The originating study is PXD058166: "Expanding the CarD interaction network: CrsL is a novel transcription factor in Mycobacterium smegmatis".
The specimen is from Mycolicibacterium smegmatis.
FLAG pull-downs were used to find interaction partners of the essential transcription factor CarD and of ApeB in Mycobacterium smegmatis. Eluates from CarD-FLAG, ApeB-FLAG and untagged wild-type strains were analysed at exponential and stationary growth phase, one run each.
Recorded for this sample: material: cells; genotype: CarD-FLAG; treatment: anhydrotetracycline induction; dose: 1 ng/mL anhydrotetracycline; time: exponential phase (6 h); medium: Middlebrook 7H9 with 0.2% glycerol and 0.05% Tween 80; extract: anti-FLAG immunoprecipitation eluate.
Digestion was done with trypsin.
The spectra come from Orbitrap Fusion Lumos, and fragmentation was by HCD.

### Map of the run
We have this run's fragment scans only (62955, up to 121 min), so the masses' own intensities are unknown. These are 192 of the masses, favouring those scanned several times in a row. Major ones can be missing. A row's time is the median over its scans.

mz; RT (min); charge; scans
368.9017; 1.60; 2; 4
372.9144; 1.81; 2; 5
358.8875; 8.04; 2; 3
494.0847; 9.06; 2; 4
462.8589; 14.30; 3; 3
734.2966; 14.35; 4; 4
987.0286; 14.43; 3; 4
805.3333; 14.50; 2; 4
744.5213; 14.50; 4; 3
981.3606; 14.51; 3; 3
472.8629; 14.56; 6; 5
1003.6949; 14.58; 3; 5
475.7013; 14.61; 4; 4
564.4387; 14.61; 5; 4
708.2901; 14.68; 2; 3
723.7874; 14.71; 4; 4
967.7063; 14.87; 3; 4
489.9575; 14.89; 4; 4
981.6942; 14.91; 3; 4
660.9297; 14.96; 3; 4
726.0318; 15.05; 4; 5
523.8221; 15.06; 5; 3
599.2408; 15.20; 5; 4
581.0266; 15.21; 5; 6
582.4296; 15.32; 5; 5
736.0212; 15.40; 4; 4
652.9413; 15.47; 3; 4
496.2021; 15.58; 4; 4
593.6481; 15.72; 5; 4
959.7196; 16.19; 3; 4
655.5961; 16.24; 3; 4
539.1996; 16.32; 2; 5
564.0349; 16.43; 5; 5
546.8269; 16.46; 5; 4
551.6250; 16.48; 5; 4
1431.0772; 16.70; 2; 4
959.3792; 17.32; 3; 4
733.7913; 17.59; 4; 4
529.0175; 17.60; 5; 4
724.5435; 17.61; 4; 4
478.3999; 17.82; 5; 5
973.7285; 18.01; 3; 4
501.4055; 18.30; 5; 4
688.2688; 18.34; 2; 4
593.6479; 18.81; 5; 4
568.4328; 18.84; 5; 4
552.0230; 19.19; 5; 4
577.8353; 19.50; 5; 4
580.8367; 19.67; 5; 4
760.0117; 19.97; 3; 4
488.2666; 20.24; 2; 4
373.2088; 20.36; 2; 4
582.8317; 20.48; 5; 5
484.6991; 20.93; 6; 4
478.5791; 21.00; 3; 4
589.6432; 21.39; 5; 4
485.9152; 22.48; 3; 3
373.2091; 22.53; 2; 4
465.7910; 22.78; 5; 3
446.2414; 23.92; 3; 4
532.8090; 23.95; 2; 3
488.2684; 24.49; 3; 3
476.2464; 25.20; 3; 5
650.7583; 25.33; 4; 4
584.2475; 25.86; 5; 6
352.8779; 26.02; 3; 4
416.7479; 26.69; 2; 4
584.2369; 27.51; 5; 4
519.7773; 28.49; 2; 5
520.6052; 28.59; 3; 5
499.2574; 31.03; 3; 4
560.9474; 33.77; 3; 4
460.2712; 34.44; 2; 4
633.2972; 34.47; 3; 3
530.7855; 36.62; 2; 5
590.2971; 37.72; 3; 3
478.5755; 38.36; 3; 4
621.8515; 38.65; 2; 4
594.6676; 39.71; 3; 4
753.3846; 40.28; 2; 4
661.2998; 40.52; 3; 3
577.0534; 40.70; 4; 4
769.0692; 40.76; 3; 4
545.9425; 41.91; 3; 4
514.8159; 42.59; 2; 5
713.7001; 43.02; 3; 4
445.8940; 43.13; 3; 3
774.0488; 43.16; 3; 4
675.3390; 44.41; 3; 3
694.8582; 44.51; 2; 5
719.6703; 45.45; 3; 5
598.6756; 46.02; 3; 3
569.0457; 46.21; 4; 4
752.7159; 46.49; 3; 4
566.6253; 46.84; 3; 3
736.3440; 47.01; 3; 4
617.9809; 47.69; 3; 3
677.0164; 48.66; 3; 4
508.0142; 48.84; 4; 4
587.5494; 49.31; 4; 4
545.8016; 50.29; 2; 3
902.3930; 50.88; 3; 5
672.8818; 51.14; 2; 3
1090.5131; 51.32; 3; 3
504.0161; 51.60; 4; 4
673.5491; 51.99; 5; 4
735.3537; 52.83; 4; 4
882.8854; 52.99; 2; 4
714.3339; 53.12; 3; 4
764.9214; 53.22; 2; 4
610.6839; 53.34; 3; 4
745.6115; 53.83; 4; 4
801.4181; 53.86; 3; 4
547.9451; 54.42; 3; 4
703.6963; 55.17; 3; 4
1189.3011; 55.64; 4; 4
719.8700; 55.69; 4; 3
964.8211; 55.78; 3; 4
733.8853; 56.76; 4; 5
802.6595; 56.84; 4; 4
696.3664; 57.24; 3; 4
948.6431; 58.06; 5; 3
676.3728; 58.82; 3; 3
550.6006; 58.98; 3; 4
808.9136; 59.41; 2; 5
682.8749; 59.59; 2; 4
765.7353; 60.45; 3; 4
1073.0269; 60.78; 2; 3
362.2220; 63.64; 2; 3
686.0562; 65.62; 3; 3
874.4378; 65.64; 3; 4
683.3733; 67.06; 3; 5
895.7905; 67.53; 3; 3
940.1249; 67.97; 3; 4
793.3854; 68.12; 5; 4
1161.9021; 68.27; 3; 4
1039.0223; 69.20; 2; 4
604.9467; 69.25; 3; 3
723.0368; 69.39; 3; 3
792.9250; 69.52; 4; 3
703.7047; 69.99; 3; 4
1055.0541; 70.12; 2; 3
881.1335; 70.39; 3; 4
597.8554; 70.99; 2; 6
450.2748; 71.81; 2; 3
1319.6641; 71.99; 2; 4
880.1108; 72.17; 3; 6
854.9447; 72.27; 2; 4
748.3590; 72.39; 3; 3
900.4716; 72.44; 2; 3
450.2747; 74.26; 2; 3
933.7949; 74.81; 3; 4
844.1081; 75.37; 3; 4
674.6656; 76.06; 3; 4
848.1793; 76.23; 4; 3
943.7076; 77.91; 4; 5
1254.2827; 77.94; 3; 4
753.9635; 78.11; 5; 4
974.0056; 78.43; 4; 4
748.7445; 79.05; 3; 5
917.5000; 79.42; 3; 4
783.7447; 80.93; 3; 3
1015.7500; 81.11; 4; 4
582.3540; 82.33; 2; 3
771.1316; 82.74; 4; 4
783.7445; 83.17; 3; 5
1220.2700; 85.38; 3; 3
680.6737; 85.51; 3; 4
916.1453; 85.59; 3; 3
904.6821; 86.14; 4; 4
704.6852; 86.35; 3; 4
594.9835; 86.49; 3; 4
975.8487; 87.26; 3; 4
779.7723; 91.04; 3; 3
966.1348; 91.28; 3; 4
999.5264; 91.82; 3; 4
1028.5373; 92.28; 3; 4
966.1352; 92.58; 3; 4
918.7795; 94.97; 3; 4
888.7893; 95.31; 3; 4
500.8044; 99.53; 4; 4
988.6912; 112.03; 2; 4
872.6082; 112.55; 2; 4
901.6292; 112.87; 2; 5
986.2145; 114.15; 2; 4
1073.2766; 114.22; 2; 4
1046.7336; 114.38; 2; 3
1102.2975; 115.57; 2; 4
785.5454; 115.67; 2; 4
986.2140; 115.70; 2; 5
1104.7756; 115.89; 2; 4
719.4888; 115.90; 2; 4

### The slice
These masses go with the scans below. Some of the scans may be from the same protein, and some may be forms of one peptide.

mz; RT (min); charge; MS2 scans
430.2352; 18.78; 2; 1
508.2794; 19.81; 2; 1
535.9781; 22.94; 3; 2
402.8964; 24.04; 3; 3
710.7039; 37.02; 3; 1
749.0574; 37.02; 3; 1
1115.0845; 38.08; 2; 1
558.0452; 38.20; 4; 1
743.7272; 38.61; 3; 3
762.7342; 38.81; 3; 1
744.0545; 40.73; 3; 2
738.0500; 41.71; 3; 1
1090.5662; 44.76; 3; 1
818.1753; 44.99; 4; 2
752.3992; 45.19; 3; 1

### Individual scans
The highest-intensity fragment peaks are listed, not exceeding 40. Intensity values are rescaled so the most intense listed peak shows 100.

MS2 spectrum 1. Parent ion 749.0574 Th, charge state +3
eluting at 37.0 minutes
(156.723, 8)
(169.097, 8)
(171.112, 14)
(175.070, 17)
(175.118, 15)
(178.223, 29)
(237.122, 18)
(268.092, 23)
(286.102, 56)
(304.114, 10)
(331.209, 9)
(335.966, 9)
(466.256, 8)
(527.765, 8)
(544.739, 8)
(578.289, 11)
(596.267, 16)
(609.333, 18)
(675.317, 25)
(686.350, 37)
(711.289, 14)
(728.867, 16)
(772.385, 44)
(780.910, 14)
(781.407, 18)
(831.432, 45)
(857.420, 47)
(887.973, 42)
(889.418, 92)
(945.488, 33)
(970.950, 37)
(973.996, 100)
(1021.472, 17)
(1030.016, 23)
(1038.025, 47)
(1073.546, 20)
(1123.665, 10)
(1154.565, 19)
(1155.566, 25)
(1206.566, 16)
Assignments: no ion series assigned
Sequence: no confident match

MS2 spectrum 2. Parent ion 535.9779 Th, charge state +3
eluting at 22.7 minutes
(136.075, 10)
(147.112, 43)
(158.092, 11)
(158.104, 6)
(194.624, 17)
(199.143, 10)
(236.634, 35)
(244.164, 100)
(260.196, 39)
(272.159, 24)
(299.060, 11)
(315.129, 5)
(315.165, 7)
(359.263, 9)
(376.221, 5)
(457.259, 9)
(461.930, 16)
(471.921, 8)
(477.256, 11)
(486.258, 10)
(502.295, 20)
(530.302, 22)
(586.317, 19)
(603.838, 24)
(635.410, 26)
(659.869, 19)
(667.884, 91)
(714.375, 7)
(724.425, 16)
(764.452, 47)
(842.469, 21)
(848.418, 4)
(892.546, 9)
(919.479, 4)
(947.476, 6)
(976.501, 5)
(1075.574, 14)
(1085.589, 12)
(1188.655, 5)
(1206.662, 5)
Assignments:
y1 +K: 147.112
y2 +L: 260.196
y3 +V: 359.263
y5 +YL: 635.410
y6 +E: 764.452
y7 +K: 892.546
y10 +GEQ: 1206.662
y10 2+: 603.838
y11 2+ +K: 667.884
y12 2+ +I: 724.425
b2 +[Carbamidomethyl]-TI: 272.159
b5 +KGE: 586.317
b6 +Q: 714.375
b7 +K: 842.469
b8 2+ +E: 486.258
y8-NH3 2+: 502.295
y10-H2O: 1188.655
b8-H2O 2+: 477.256
a2: 244.164
parent-NH3 3+: 530.302
internal GEQ: 315.129
internal KGE: 315.165
internal YLV: 376.221
imm Y: 136.075
Sequence: [Carbamidomethyl]-TIKGEQKEYLVLK (confidence 0.80)
Source protein: RNA polymerase-binding transcription factor CarD (carD, A0R561), if the peptide is right

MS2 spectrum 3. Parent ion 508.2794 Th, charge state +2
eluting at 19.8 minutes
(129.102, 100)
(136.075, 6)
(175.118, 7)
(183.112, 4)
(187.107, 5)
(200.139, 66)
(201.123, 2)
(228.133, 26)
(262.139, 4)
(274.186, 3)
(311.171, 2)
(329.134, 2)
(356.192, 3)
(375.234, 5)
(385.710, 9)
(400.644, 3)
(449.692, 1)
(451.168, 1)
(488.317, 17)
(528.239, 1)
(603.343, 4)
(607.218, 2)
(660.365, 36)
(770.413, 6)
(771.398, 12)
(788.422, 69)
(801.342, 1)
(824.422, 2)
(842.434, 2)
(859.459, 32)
Assignments:
y1 +R: 175.118
y2 +V: 274.186
y3 +T: 375.234
y4 +L: 488.317
y5 +D: 603.343
y6 +G: 660.365
y7 +Q: 788.422
y8 +A: 859.459
b2 +[Carbamidomethyl]-VA: 228.133
b3 +Q: 356.192
b5 +GD: 528.239
y7-H2O: 770.413
y7-NH3: 771.398
y7-H2O 2+: 385.710
y8-NH3: 842.434
a1: 129.102
a2: 200.139
internal TV-H2O: 183.112
internal TV: 201.123
Sequence: [Carbamidomethyl]-VAQGDLTVR (confidence 0.85)
Source protein: RNA polymerase-binding transcription factor CarD (carD, A0R561)

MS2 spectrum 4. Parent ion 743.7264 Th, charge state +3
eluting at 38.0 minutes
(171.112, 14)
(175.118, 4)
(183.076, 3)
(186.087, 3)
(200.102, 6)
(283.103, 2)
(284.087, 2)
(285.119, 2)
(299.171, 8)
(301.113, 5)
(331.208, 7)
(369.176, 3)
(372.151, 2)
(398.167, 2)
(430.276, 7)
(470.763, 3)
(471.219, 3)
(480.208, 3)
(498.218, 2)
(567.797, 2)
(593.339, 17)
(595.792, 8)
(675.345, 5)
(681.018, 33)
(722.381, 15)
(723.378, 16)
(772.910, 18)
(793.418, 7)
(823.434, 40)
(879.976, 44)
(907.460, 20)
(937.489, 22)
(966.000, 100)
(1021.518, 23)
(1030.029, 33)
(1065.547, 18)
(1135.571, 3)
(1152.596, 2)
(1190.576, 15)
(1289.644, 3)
Assignments:
y1 +R: 175.118
y3 +GV: 331.208
y4 +V: 430.276
y5 +Y: 593.339
y6 +E: 722.381
y7 +A: 793.418
y8 +N: 907.460
y11 +PAD: 1190.576
y11 2+: 595.792
y12 +V: 1289.644
y13 2+ +R: 723.378
y14 2+ +V: 772.910
y15 2+ +T: 823.434
y16 2+ +L: 879.976
y17 2+ +D: 937.489
y18 2+ +G: 966.000
y19 2+ +Q: 1030.029
y20 2+ +A: 1065.547
b2 +VA: 171.112
b3 +Q: 299.171
b5 +GD: 471.219
b9 2+: 470.763
y19-NH3 2+: 1021.518
internal QG: 186.087
internal AQ: 200.102
internal QGD: 301.113
internal AQGD: 372.151
internal PADN: 398.167
Sequence: VAQGDLTVRVPADNAEYVGVR (confidence 0.99)
Source protein: RNA polymerase-binding transcription factor CarD (carD, A0R561)

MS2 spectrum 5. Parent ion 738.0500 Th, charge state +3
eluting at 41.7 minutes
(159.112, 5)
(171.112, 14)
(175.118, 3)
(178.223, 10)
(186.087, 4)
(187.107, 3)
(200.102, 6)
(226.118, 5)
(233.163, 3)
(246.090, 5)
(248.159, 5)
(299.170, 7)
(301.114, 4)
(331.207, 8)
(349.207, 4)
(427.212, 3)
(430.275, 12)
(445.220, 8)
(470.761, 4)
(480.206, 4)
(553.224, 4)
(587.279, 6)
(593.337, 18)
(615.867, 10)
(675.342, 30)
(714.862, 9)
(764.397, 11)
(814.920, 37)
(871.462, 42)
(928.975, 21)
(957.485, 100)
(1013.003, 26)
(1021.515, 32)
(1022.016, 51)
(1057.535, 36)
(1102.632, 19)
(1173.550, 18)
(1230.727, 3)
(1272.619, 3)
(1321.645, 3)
Against scan 4, the neutral mass is about 17.03 Da lighter. Recurring here: scan 4's b2, b3, b9 2+, y1, y3, y4 and y5. Shifted by that mass, divided by the ion's charge: scan 4's y11 to 1173.550, y11 2+ to 587.279, y12 to 1272.619, y13 2+ to 714.862, y14 2+ to 764.397.
Assignments:
y1 +R: 175.118
y3 +GV: 331.207
y4 +V: 430.275
y5 +Y: 593.337
y11: 1173.550
y11 2+: 587.279
y12 +V: 1272.619
y13 2+ +R: 714.862
y14 2+ +V: 764.397
y15 2+ +T: 814.920
y16 2+ +L: 871.462
y17 2+ +D: 928.975
y18 2+ +G: 957.485
y19 2+ +Q: 1021.515
b2 +VA: 171.112
b3 +Q: 299.170
b9 2+: 470.761
y19-NH3 2+: 1013.003
internal QG: 186.087
internal AQ: 200.102
internal QGD: 301.114
y19 2+ isotope: 1022.016
Sequence: VAQGDLTVRVPADN[Ammonia-loss]AEYVGVR (confidence 0.70)
Source protein: RNA polymerase-binding transcription factor CarD (carD, A0R561), if the peptide is right

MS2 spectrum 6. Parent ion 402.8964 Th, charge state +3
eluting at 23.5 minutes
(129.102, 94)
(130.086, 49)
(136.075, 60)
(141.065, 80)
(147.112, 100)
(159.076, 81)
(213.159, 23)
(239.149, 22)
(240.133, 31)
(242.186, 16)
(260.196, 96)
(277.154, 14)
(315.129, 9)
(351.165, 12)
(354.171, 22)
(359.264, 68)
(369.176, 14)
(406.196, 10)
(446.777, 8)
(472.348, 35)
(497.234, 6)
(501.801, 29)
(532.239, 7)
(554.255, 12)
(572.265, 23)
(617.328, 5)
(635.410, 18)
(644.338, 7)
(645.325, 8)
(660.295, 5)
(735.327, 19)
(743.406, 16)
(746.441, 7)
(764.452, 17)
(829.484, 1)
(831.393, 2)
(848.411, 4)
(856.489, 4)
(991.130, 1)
Assignments:
y1 +K: 147.112
y2 +L: 260.196
y3 +V: 359.264
y4 +L: 472.348
y5 +Y: 635.410
y6 +E: 764.452
y7 2+ +K: 446.777
b3 +GEQ: 315.129
b5 +KE: 572.265
b6 +Y: 735.327
b7 +L: 848.411
y1-H2O: 129.102
y1-NH3: 130.086
y2-H2O: 242.186
y6-H2O: 746.441
y8-H2O 2+: 501.801
b5-H2O: 554.255
b7-NH3: 831.393
a2: 159.076
internal LV: 213.159
internal YL: 277.154
internal EYL: 406.196
imm Y: 136.075
Sequence: GEQKEYLVLK (confidence 0.99)
Source protein: RNA polymerase-binding transcription factor CarD (carD, A0R561)

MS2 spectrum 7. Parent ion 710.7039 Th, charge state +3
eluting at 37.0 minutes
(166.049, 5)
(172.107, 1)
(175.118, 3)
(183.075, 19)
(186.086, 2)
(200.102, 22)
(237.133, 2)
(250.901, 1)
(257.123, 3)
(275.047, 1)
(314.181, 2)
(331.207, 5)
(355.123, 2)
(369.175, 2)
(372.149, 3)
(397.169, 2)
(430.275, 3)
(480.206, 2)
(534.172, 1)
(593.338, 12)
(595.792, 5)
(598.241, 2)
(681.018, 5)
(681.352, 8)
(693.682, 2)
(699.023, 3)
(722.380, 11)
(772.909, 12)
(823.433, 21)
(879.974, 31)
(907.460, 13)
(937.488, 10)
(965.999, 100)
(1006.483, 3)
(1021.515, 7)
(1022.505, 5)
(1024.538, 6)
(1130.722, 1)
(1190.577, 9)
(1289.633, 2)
Against scan 4, this peptide measures about 99.07 Da lighter. Shared peaks include scan 4's y11, y11 2+, y12, y14 2+, y15 2+, y16 2+, y17 2+ and y18 2+. Moved by the same mass: scan 4's b3 to 200.102 (b2 here), b5 to 372.149 (b4 here).
Assignments:
y1 +R: 175.118
y3 +GV: 331.207
y4 +V: 430.275
y5 +Y: 593.338
y6 +E: 722.380
y8 +NA: 907.460
y11 +PAD: 1190.577
y11 2+: 595.792
y12 +V: 1289.633
y14 2+ +VR: 772.909
y15 2+ +T: 823.433
y16 2+ +L: 879.974
y17 2+ +D: 937.488
y18 2+ +G: 965.999
b2 +AQ: 200.102
b3 +G: 257.123
b4 +D: 372.149
y3-NH3: 314.181
y19-NH3 2+: 1021.515
b2-NH3: 183.075
b4-NH3: 355.123
a2: 172.107
internal QG: 186.086
internal PADNAE: 598.241
Sequence: AQGDLTVRVPADNAEYVGVR (confidence 0.99)
Source protein: RNA polymerase-binding transcription factor CarD (carD, A0R561)

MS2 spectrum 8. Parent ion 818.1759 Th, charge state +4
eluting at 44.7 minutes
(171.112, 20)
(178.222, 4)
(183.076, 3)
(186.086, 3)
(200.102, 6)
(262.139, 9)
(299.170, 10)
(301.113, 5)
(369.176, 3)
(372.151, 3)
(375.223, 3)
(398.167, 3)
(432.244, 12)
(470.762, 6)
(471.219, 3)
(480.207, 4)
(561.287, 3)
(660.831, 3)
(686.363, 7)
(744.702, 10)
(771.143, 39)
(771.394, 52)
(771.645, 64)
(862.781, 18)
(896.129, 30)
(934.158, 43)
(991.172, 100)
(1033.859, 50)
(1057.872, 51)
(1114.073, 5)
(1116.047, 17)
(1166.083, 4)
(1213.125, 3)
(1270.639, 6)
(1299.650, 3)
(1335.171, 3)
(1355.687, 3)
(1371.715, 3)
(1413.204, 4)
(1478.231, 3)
Against scan 4, the neutral mass is about 1040.52 Da heavier. The peaks in common include that scan's b2, b3, b5 and b9 2+. Moved by the same mass, divided by the ion's charge: scan 4's y3 to 1371.715 (y13 here), y11 2+ to 1116.047 (y21 2+ here).
Assignments:
y2 +DK: 262.139
y3 +L: 375.223
y4 +G: 432.244
y5 +E: 561.287
y13: 1371.715
y13 2+: 686.363
y21 2+: 1116.047
y25 3+: 896.129
y28 3+ +GDL: 991.172
y29 3+ +Q: 1033.859
b2 +VA: 171.112
b3 +Q: 299.170
b5 +GD: 471.219
b9 2+: 470.762
b23 2+: 1213.125
y25-NH3 2+: 1335.171
internal QG: 186.086
internal AQ: 200.102
internal QGD: 301.113
internal AQGD: 372.151
internal PADN: 398.167
Sequence: VAQGDLTVRVPADNAEYVGVRDVVGQEGLDK (confidence 0.90)
Source protein: RNA polymerase-binding transcription factor CarD (carD, A0R561)

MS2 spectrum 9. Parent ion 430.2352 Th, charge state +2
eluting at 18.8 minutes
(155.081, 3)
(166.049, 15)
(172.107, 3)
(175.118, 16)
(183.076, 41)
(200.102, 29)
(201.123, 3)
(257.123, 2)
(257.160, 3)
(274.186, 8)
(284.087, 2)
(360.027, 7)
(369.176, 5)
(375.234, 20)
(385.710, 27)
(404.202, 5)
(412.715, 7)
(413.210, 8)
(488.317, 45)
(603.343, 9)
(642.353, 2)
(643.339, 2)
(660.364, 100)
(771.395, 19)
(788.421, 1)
Against scan 3, this peptide measures about 156.09 Da lighter. The peaks in common include scan 3's y1, y2, y3, y4, y5, y6 and y7. Moved by the same mass: scan 3's b3 to 200.102 (b2 here).
Assignments:
y1 +R: 175.118
y2 +V: 274.186
y3 +T: 375.234
y4 +L: 488.317
y5 +D: 603.343
y6 +G: 660.364
y7 +Q: 788.421
b2 +AQ: 200.102
b3 +G: 257.123
y2-NH3: 257.160
y6-H2O: 642.353
y6-NH3: 643.339
y7-NH3: 771.395
y7-H2O 2+: 385.710
b2-NH3: 183.076
a2: 172.107
internal TV: 201.123
Sequence: AQGDLTVR (confidence 0.99)
Source protein: RNA polymerase-binding transcription factor CarD (carD, A0R561)

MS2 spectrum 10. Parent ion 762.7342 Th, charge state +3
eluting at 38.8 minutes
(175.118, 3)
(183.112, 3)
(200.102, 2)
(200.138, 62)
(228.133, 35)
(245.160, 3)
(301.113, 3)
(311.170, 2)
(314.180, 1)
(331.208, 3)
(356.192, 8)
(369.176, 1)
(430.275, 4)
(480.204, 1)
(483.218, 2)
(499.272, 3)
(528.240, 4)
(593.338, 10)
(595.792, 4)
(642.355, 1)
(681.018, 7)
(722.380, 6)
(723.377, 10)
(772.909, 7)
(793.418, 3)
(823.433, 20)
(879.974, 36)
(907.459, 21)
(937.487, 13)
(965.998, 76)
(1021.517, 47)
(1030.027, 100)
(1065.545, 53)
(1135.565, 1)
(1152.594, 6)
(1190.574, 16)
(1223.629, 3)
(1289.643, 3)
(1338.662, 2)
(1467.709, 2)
Against scan 4, this peptide measures about 57.02 Da heavier. Recurring here: scan 4's y13 2+, y14 2+, y15 2+, y16 2+, y17 2+, y18 2+, y19 2+ and y20 2+. Moved by the same mass, divided by the ion's charge: that scan's b2 to 228.133, b3 to 356.192, b5 to 528.240, b9 2+ to 499.272.
Assignments:
y1 +R: 175.118
y3 +GV: 331.208
y4 +V: 430.275
y5 +Y: 593.338
y6 +E: 722.380
y7 +A: 793.418
y8 +N: 907.459
y11 +PAD: 1190.574
y11 2+: 595.792
y12 +V: 1289.643
y13 2+ +R: 723.377
y14 2+ +V: 772.909
y15 2+ +T: 823.433
y16 2+ +L: 879.974
y17 2+ +D: 937.487
y18 2+ +G: 965.998
y19 2+ +Q: 1030.027
y20 2+ +A: 1065.545
b2 +[Carbamidomethyl]-VA: 228.133
b3 +Q: 356.192
b5 +GD: 528.240
b9 2+: 499.272
y3-NH3: 314.180
y19-NH3 2+: 1021.517
a2: 200.138
internal AQ: 200.102
internal QGD: 301.113
Sequence: [Carbamidomethyl]-VAQGDLTVRVPADNAEYVGVR (confidence 0.85)
Source protein: RNA polymerase-binding transcription factor CarD (carD, A0R561)

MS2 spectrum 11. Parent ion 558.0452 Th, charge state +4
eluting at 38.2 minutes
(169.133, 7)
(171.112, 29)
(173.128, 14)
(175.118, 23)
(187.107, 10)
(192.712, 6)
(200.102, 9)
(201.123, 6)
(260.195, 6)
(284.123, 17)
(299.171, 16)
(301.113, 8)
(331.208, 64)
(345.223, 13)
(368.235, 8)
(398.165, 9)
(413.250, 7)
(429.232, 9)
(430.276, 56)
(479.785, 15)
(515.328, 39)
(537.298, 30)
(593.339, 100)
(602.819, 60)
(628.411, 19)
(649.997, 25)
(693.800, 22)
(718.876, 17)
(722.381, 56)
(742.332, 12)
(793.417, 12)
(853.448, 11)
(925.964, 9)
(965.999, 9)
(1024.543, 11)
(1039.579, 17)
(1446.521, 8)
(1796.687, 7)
The same neutral mass as scan 4, in a different charge state and at about the same time. Shared peaks include that scan's b3, y1, y3, y4, y5, y6, y7 and y18 2+.
Assignments:
y1 +R: 175.118
y3 +GV: 331.208
y4 +V: 430.276
y5 +Y: 593.339
y6 +E: 722.381
y7 +A: 793.417
y18 2+: 965.999
b2 +VA: 171.112
b3 +Q: 299.171
b10: 1039.579
b14 2+: 718.876
y4-NH3: 413.250
internal TV-CO: 173.128
internal AQ: 200.102
internal TV: 201.123
internal PAD: 284.123
internal QGD: 301.113
internal PADN: 398.165
internal DLTV: 429.232
Sequence: VAQGDLTVRVPADNAEYVGVR (confidence 0.90)
Source protein: RNA polymerase-binding transcription factor CarD (carD, A0R561)

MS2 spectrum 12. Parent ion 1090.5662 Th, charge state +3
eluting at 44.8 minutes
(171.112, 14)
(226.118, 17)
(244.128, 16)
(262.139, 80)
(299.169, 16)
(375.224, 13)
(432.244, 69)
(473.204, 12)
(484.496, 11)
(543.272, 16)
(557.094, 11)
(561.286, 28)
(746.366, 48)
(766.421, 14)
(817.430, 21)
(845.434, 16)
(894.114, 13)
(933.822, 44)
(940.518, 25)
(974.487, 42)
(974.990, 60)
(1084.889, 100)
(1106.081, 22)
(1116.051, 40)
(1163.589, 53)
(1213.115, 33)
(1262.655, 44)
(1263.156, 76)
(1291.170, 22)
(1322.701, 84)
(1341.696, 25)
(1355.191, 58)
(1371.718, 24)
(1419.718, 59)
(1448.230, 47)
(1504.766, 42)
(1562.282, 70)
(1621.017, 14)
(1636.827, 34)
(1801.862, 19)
Same neutral mass as scan 8, in a different charge state and at about the same time. Shared peaks include that scan's b3, b23 2+, y2, y3, y4, y5, y13 and y21 2+.
Assignments:
y2 +DK: 262.139
y3 +L: 375.224
y4 +G: 432.244
y5 +E: 561.286
y7 +GQ: 746.366
y8 +V: 845.434
y13: 1371.718
y15 2+ +YV: 817.430
y18 2+ +NAE: 974.487
y21 2+ +PAD: 1116.051
b2 +VA: 171.112
b3 +Q: 299.169
b9: 940.518
b13: 1322.701
b16 +NAE: 1636.827
b21 2+: 1106.081
b22 2+ +D: 1163.589
b23 2+ +V: 1213.115
b24 2+ +V: 1262.655
b25 2+ +G: 1291.170
b26 2+ +Q: 1355.191
b27 2+ +E: 1419.718
b28 2+ +G: 1448.230
b29 2+ +L: 1504.766
b30 2+ +D: 1562.282
y2-H2O: 244.128
y5-H2O: 543.272
parent-NH3 3+: 1084.889
y18 2+ isotope: 974.990
b24 2+ isotope: 1263.156
Sequence: VAQGDLTVRVPADNAEYVGVRDVVGQEGLDK (confidence 0.99)
Source protein: RNA polymerase-binding transcription factor CarD (carD, A0R561)

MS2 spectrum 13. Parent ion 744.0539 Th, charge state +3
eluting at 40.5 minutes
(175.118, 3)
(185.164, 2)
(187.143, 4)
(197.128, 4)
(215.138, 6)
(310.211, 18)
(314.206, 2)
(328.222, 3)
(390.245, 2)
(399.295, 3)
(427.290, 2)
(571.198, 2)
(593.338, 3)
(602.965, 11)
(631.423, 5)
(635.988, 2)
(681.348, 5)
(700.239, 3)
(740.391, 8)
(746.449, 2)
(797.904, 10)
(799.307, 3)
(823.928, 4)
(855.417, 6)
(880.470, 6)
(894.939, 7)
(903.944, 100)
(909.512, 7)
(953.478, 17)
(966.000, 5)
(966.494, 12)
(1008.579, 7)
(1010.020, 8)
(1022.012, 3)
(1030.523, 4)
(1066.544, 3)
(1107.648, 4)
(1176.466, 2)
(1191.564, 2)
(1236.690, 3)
Against scan 4, this peptide measures about 0.98 Da heavier. Shared peaks include scan 4's y1 and y5. Moved by the same mass, divided by the ion's charge: that scan's y11 to 1191.564, y15 2+ to 823.928, y16 2+ to 880.470, y18 2+ to 966.494, y19 2+ to 1030.523.
Assignments:
y1 +R: 175.118
y5: 593.338
y11: 1191.564
y15 2+: 823.928
y16 2+ +L: 880.470
y18 2+ +GD: 966.494
y19 2+ +Q: 1030.523
y19-NH3 2+: 1022.012
Sequence: VAQGDLTVRVPADN[Deamidated]AEYVGVR (confidence 0.75)
Source protein: RNA polymerase-binding transcription factor CarD (carD, A0R561), if the peptide is right

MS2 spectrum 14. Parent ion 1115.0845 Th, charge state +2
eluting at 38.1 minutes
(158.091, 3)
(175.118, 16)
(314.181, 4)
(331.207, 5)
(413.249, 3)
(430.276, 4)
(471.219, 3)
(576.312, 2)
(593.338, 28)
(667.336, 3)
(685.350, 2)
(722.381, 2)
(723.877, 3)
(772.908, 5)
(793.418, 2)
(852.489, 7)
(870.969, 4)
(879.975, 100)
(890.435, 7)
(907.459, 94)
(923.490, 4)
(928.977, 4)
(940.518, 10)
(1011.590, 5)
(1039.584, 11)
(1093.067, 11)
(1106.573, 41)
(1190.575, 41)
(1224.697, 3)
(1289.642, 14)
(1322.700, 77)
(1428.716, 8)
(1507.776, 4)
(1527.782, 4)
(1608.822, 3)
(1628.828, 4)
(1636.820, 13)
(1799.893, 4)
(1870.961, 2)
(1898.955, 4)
Same neutral mass as scan 11, in a different charge state and at about the same time. Recurring here: that scan's b10, y1, y3, y4, y5, y6 and y7.
Assignments:
y1 +R: 175.118
y3 +GV: 331.207
y4 +V: 430.276
y5 +Y: 593.338
y6 +E: 722.381
y7 +A: 793.418
y8 +N: 907.459
y11 +PAD: 1190.575
y12 +V: 1289.642
y14 2+ +VR: 772.908
y16 2+ +LT: 879.975
b5: 471.219
b7 +LT: 685.350
b9 +VR: 940.518
b10 +V: 1039.584
b13 +PAD: 1322.700
b15 +NA: 1507.776
b16 +E: 1636.820
b17 +Y: 1799.893
b18 +V: 1898.955
y1-NH3: 158.091
y3-NH3: 314.181
y4-NH3: 413.249
y5-NH3: 576.312
y8-NH3: 890.435
y13-NH3: 1428.716
y14-NH3: 1527.782
y15-NH3: 1628.828
y16-H2O 2+: 870.969
y17-NH3 2+: 928.977
b7-H2O: 667.336
b9-NH3: 923.490
a10: 1011.590
a16: 1608.822
a18: 1870.961
parent-NH3 2+: 1106.573
Sequence: VAQGDLTVRVPADNAEYVGVR (confidence 0.99)
Source protein: RNA polymerase-binding transcription factor CarD (carD, A0R561)

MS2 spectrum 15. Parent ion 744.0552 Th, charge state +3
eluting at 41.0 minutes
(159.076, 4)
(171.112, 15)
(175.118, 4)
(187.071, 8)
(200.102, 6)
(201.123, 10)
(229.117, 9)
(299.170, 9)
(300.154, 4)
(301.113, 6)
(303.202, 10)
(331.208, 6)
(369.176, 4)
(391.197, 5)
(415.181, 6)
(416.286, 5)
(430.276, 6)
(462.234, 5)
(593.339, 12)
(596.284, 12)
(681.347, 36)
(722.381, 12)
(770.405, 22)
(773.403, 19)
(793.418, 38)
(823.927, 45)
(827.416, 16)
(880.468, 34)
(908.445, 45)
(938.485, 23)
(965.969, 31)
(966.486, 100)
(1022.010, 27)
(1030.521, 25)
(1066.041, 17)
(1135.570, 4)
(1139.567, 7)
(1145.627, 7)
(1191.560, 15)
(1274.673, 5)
Relative to scan 4, this peptide measures about 0.99 Da heavier. Shared peaks include scan 4's b2, b3, y1, y3, y4, y5, y6 and y7. Moved by the same mass, divided by the ion's charge: scan 4's y8 to 908.445, y11 to 1191.560, y11 2+ to 596.284, y14 2+ to 773.403, y15 2+ to 823.927.
Assignments:
y1 +R: 175.118
y3 +GV: 331.208
y4 +V: 430.276
y5 +Y: 593.339
y6 +E: 722.381
y7 +A: 793.418
y8 +N[Deamidated]: 908.445
y11 +PAD: 1191.560
y11 2+: 596.284
y14 2+ +VRV: 773.403
y15 2+ +T: 823.927
y16 2+ +L: 880.468
y18 2+ +GD: 966.486
y19 2+ +Q: 1030.521
y20 2+ +A: 1066.041
b2 +VA: 171.112
b3 +Q: 299.170
y19-NH3 2+: 1022.010
internal AD-CO: 159.076
internal AD: 187.071
internal AQ: 200.102
internal TV: 201.123
internal DL: 229.117
internal QGD: 301.113
Sequence: VAQGDLTVRVPADN[Deamidated]AEYVGVR (confidence 0.99)
Source protein: RNA polymerase-binding transcription factor CarD (carD, A0R561)

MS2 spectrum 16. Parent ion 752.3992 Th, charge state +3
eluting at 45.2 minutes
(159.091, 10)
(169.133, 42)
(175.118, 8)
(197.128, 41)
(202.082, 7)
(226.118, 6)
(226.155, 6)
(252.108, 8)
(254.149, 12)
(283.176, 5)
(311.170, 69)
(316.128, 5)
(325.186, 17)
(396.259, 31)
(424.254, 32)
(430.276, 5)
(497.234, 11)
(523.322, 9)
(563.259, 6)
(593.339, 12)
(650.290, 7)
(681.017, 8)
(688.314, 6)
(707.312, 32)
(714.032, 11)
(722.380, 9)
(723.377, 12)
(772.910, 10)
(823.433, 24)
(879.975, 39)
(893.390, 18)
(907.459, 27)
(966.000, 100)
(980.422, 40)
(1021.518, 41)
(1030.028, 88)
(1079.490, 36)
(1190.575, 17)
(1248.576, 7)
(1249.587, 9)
Relative to scan 4, the neutral mass is about 26.02 Da heavier. Shared peaks include that scan's y8, y11, y13 2+, y14 2+, y15 2+, y16 2+, y18 2+ and y19 2+. Moved by the same mass: scan 4's b2 to 197.128, b3 to 325.186, b5 to 497.234.
Assignments:
y1 +R: 175.118
y4 +VGV: 430.276
y5 +Y: 593.339
y6 +E: 722.380
y8 +NA: 907.459
y11 +PAD: 1190.575
y13 2+ +RV: 723.377
y14 2+ +V: 772.910
y15 2+ +T: 823.433
y16 2+ +L: 879.975
y18 2+ +GD: 966.000
y19 2+ +Q: 1030.028
b2 +[Delta:H(2)C(2)]-VA: 197.128
b3 +Q: 325.186
b5 +GD: 497.234
y19-NH3 2+: 1021.518
a2: 169.133
Sequence: [Delta:H(2)C(2)]-VAQGDLTVRVPADNAEYVGVR (confidence 0.80)
Source protein: RNA polymerase-binding transcription factor CarD (carD, A0R561), if the peptide is right

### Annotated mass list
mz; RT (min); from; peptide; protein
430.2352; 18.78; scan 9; AQGDLTVR; carD
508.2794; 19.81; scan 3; [Carbamidomethyl]-VAQGDLTVR; carD
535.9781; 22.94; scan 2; [Carbamidomethyl]-TIKGEQKEYLVLK (uncertain); carD, if the peptide is right
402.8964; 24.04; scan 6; GEQKEYLVLK; carD
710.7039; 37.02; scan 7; AQGDLTVRVPADNAEYVGVR; carD
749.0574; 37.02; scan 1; not assigned; -
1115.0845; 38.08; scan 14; VAQGDLTVRVPADNAEYVGVR; carD
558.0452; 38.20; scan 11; VAQGDLTVRVPADNAEYVGVR; carD
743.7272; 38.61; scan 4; VAQGDLTVRVPADNAEYVGVR; carD
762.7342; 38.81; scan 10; [Carbamidomethyl]-VAQGDLTVRVPADNAEYVGVR; carD
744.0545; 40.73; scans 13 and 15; VAQGDLTVRVPADN[Deamidated]AEYVGVR; carD
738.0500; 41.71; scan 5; VAQGDLTVRVPADN[Ammonia-loss]AEYVGVR (uncertain); carD, if the peptide is right
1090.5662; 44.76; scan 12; VAQGDLTVRVPADNAEYVGVRDVVGQEGLDK; carD
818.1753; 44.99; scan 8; VAQGDLTVRVPADNAEYVGVRDVVGQEGLDK; carD
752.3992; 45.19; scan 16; [Delta:H(2)C(2)]-VAQGDLTVRVPADNAEYVGVR (uncertain); carD, if the peptide is right

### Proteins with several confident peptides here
- Scans 3, 4, 6, 7, 8, 9, 10, 11, 12, 14 and 15: 6 peptides of RNA polymerase-binding transcription factor CarD (carD, A0R561). These scans cover residues 29-69 of its 162 residues. Scans 2, 5, 13 and 16 may belong here too.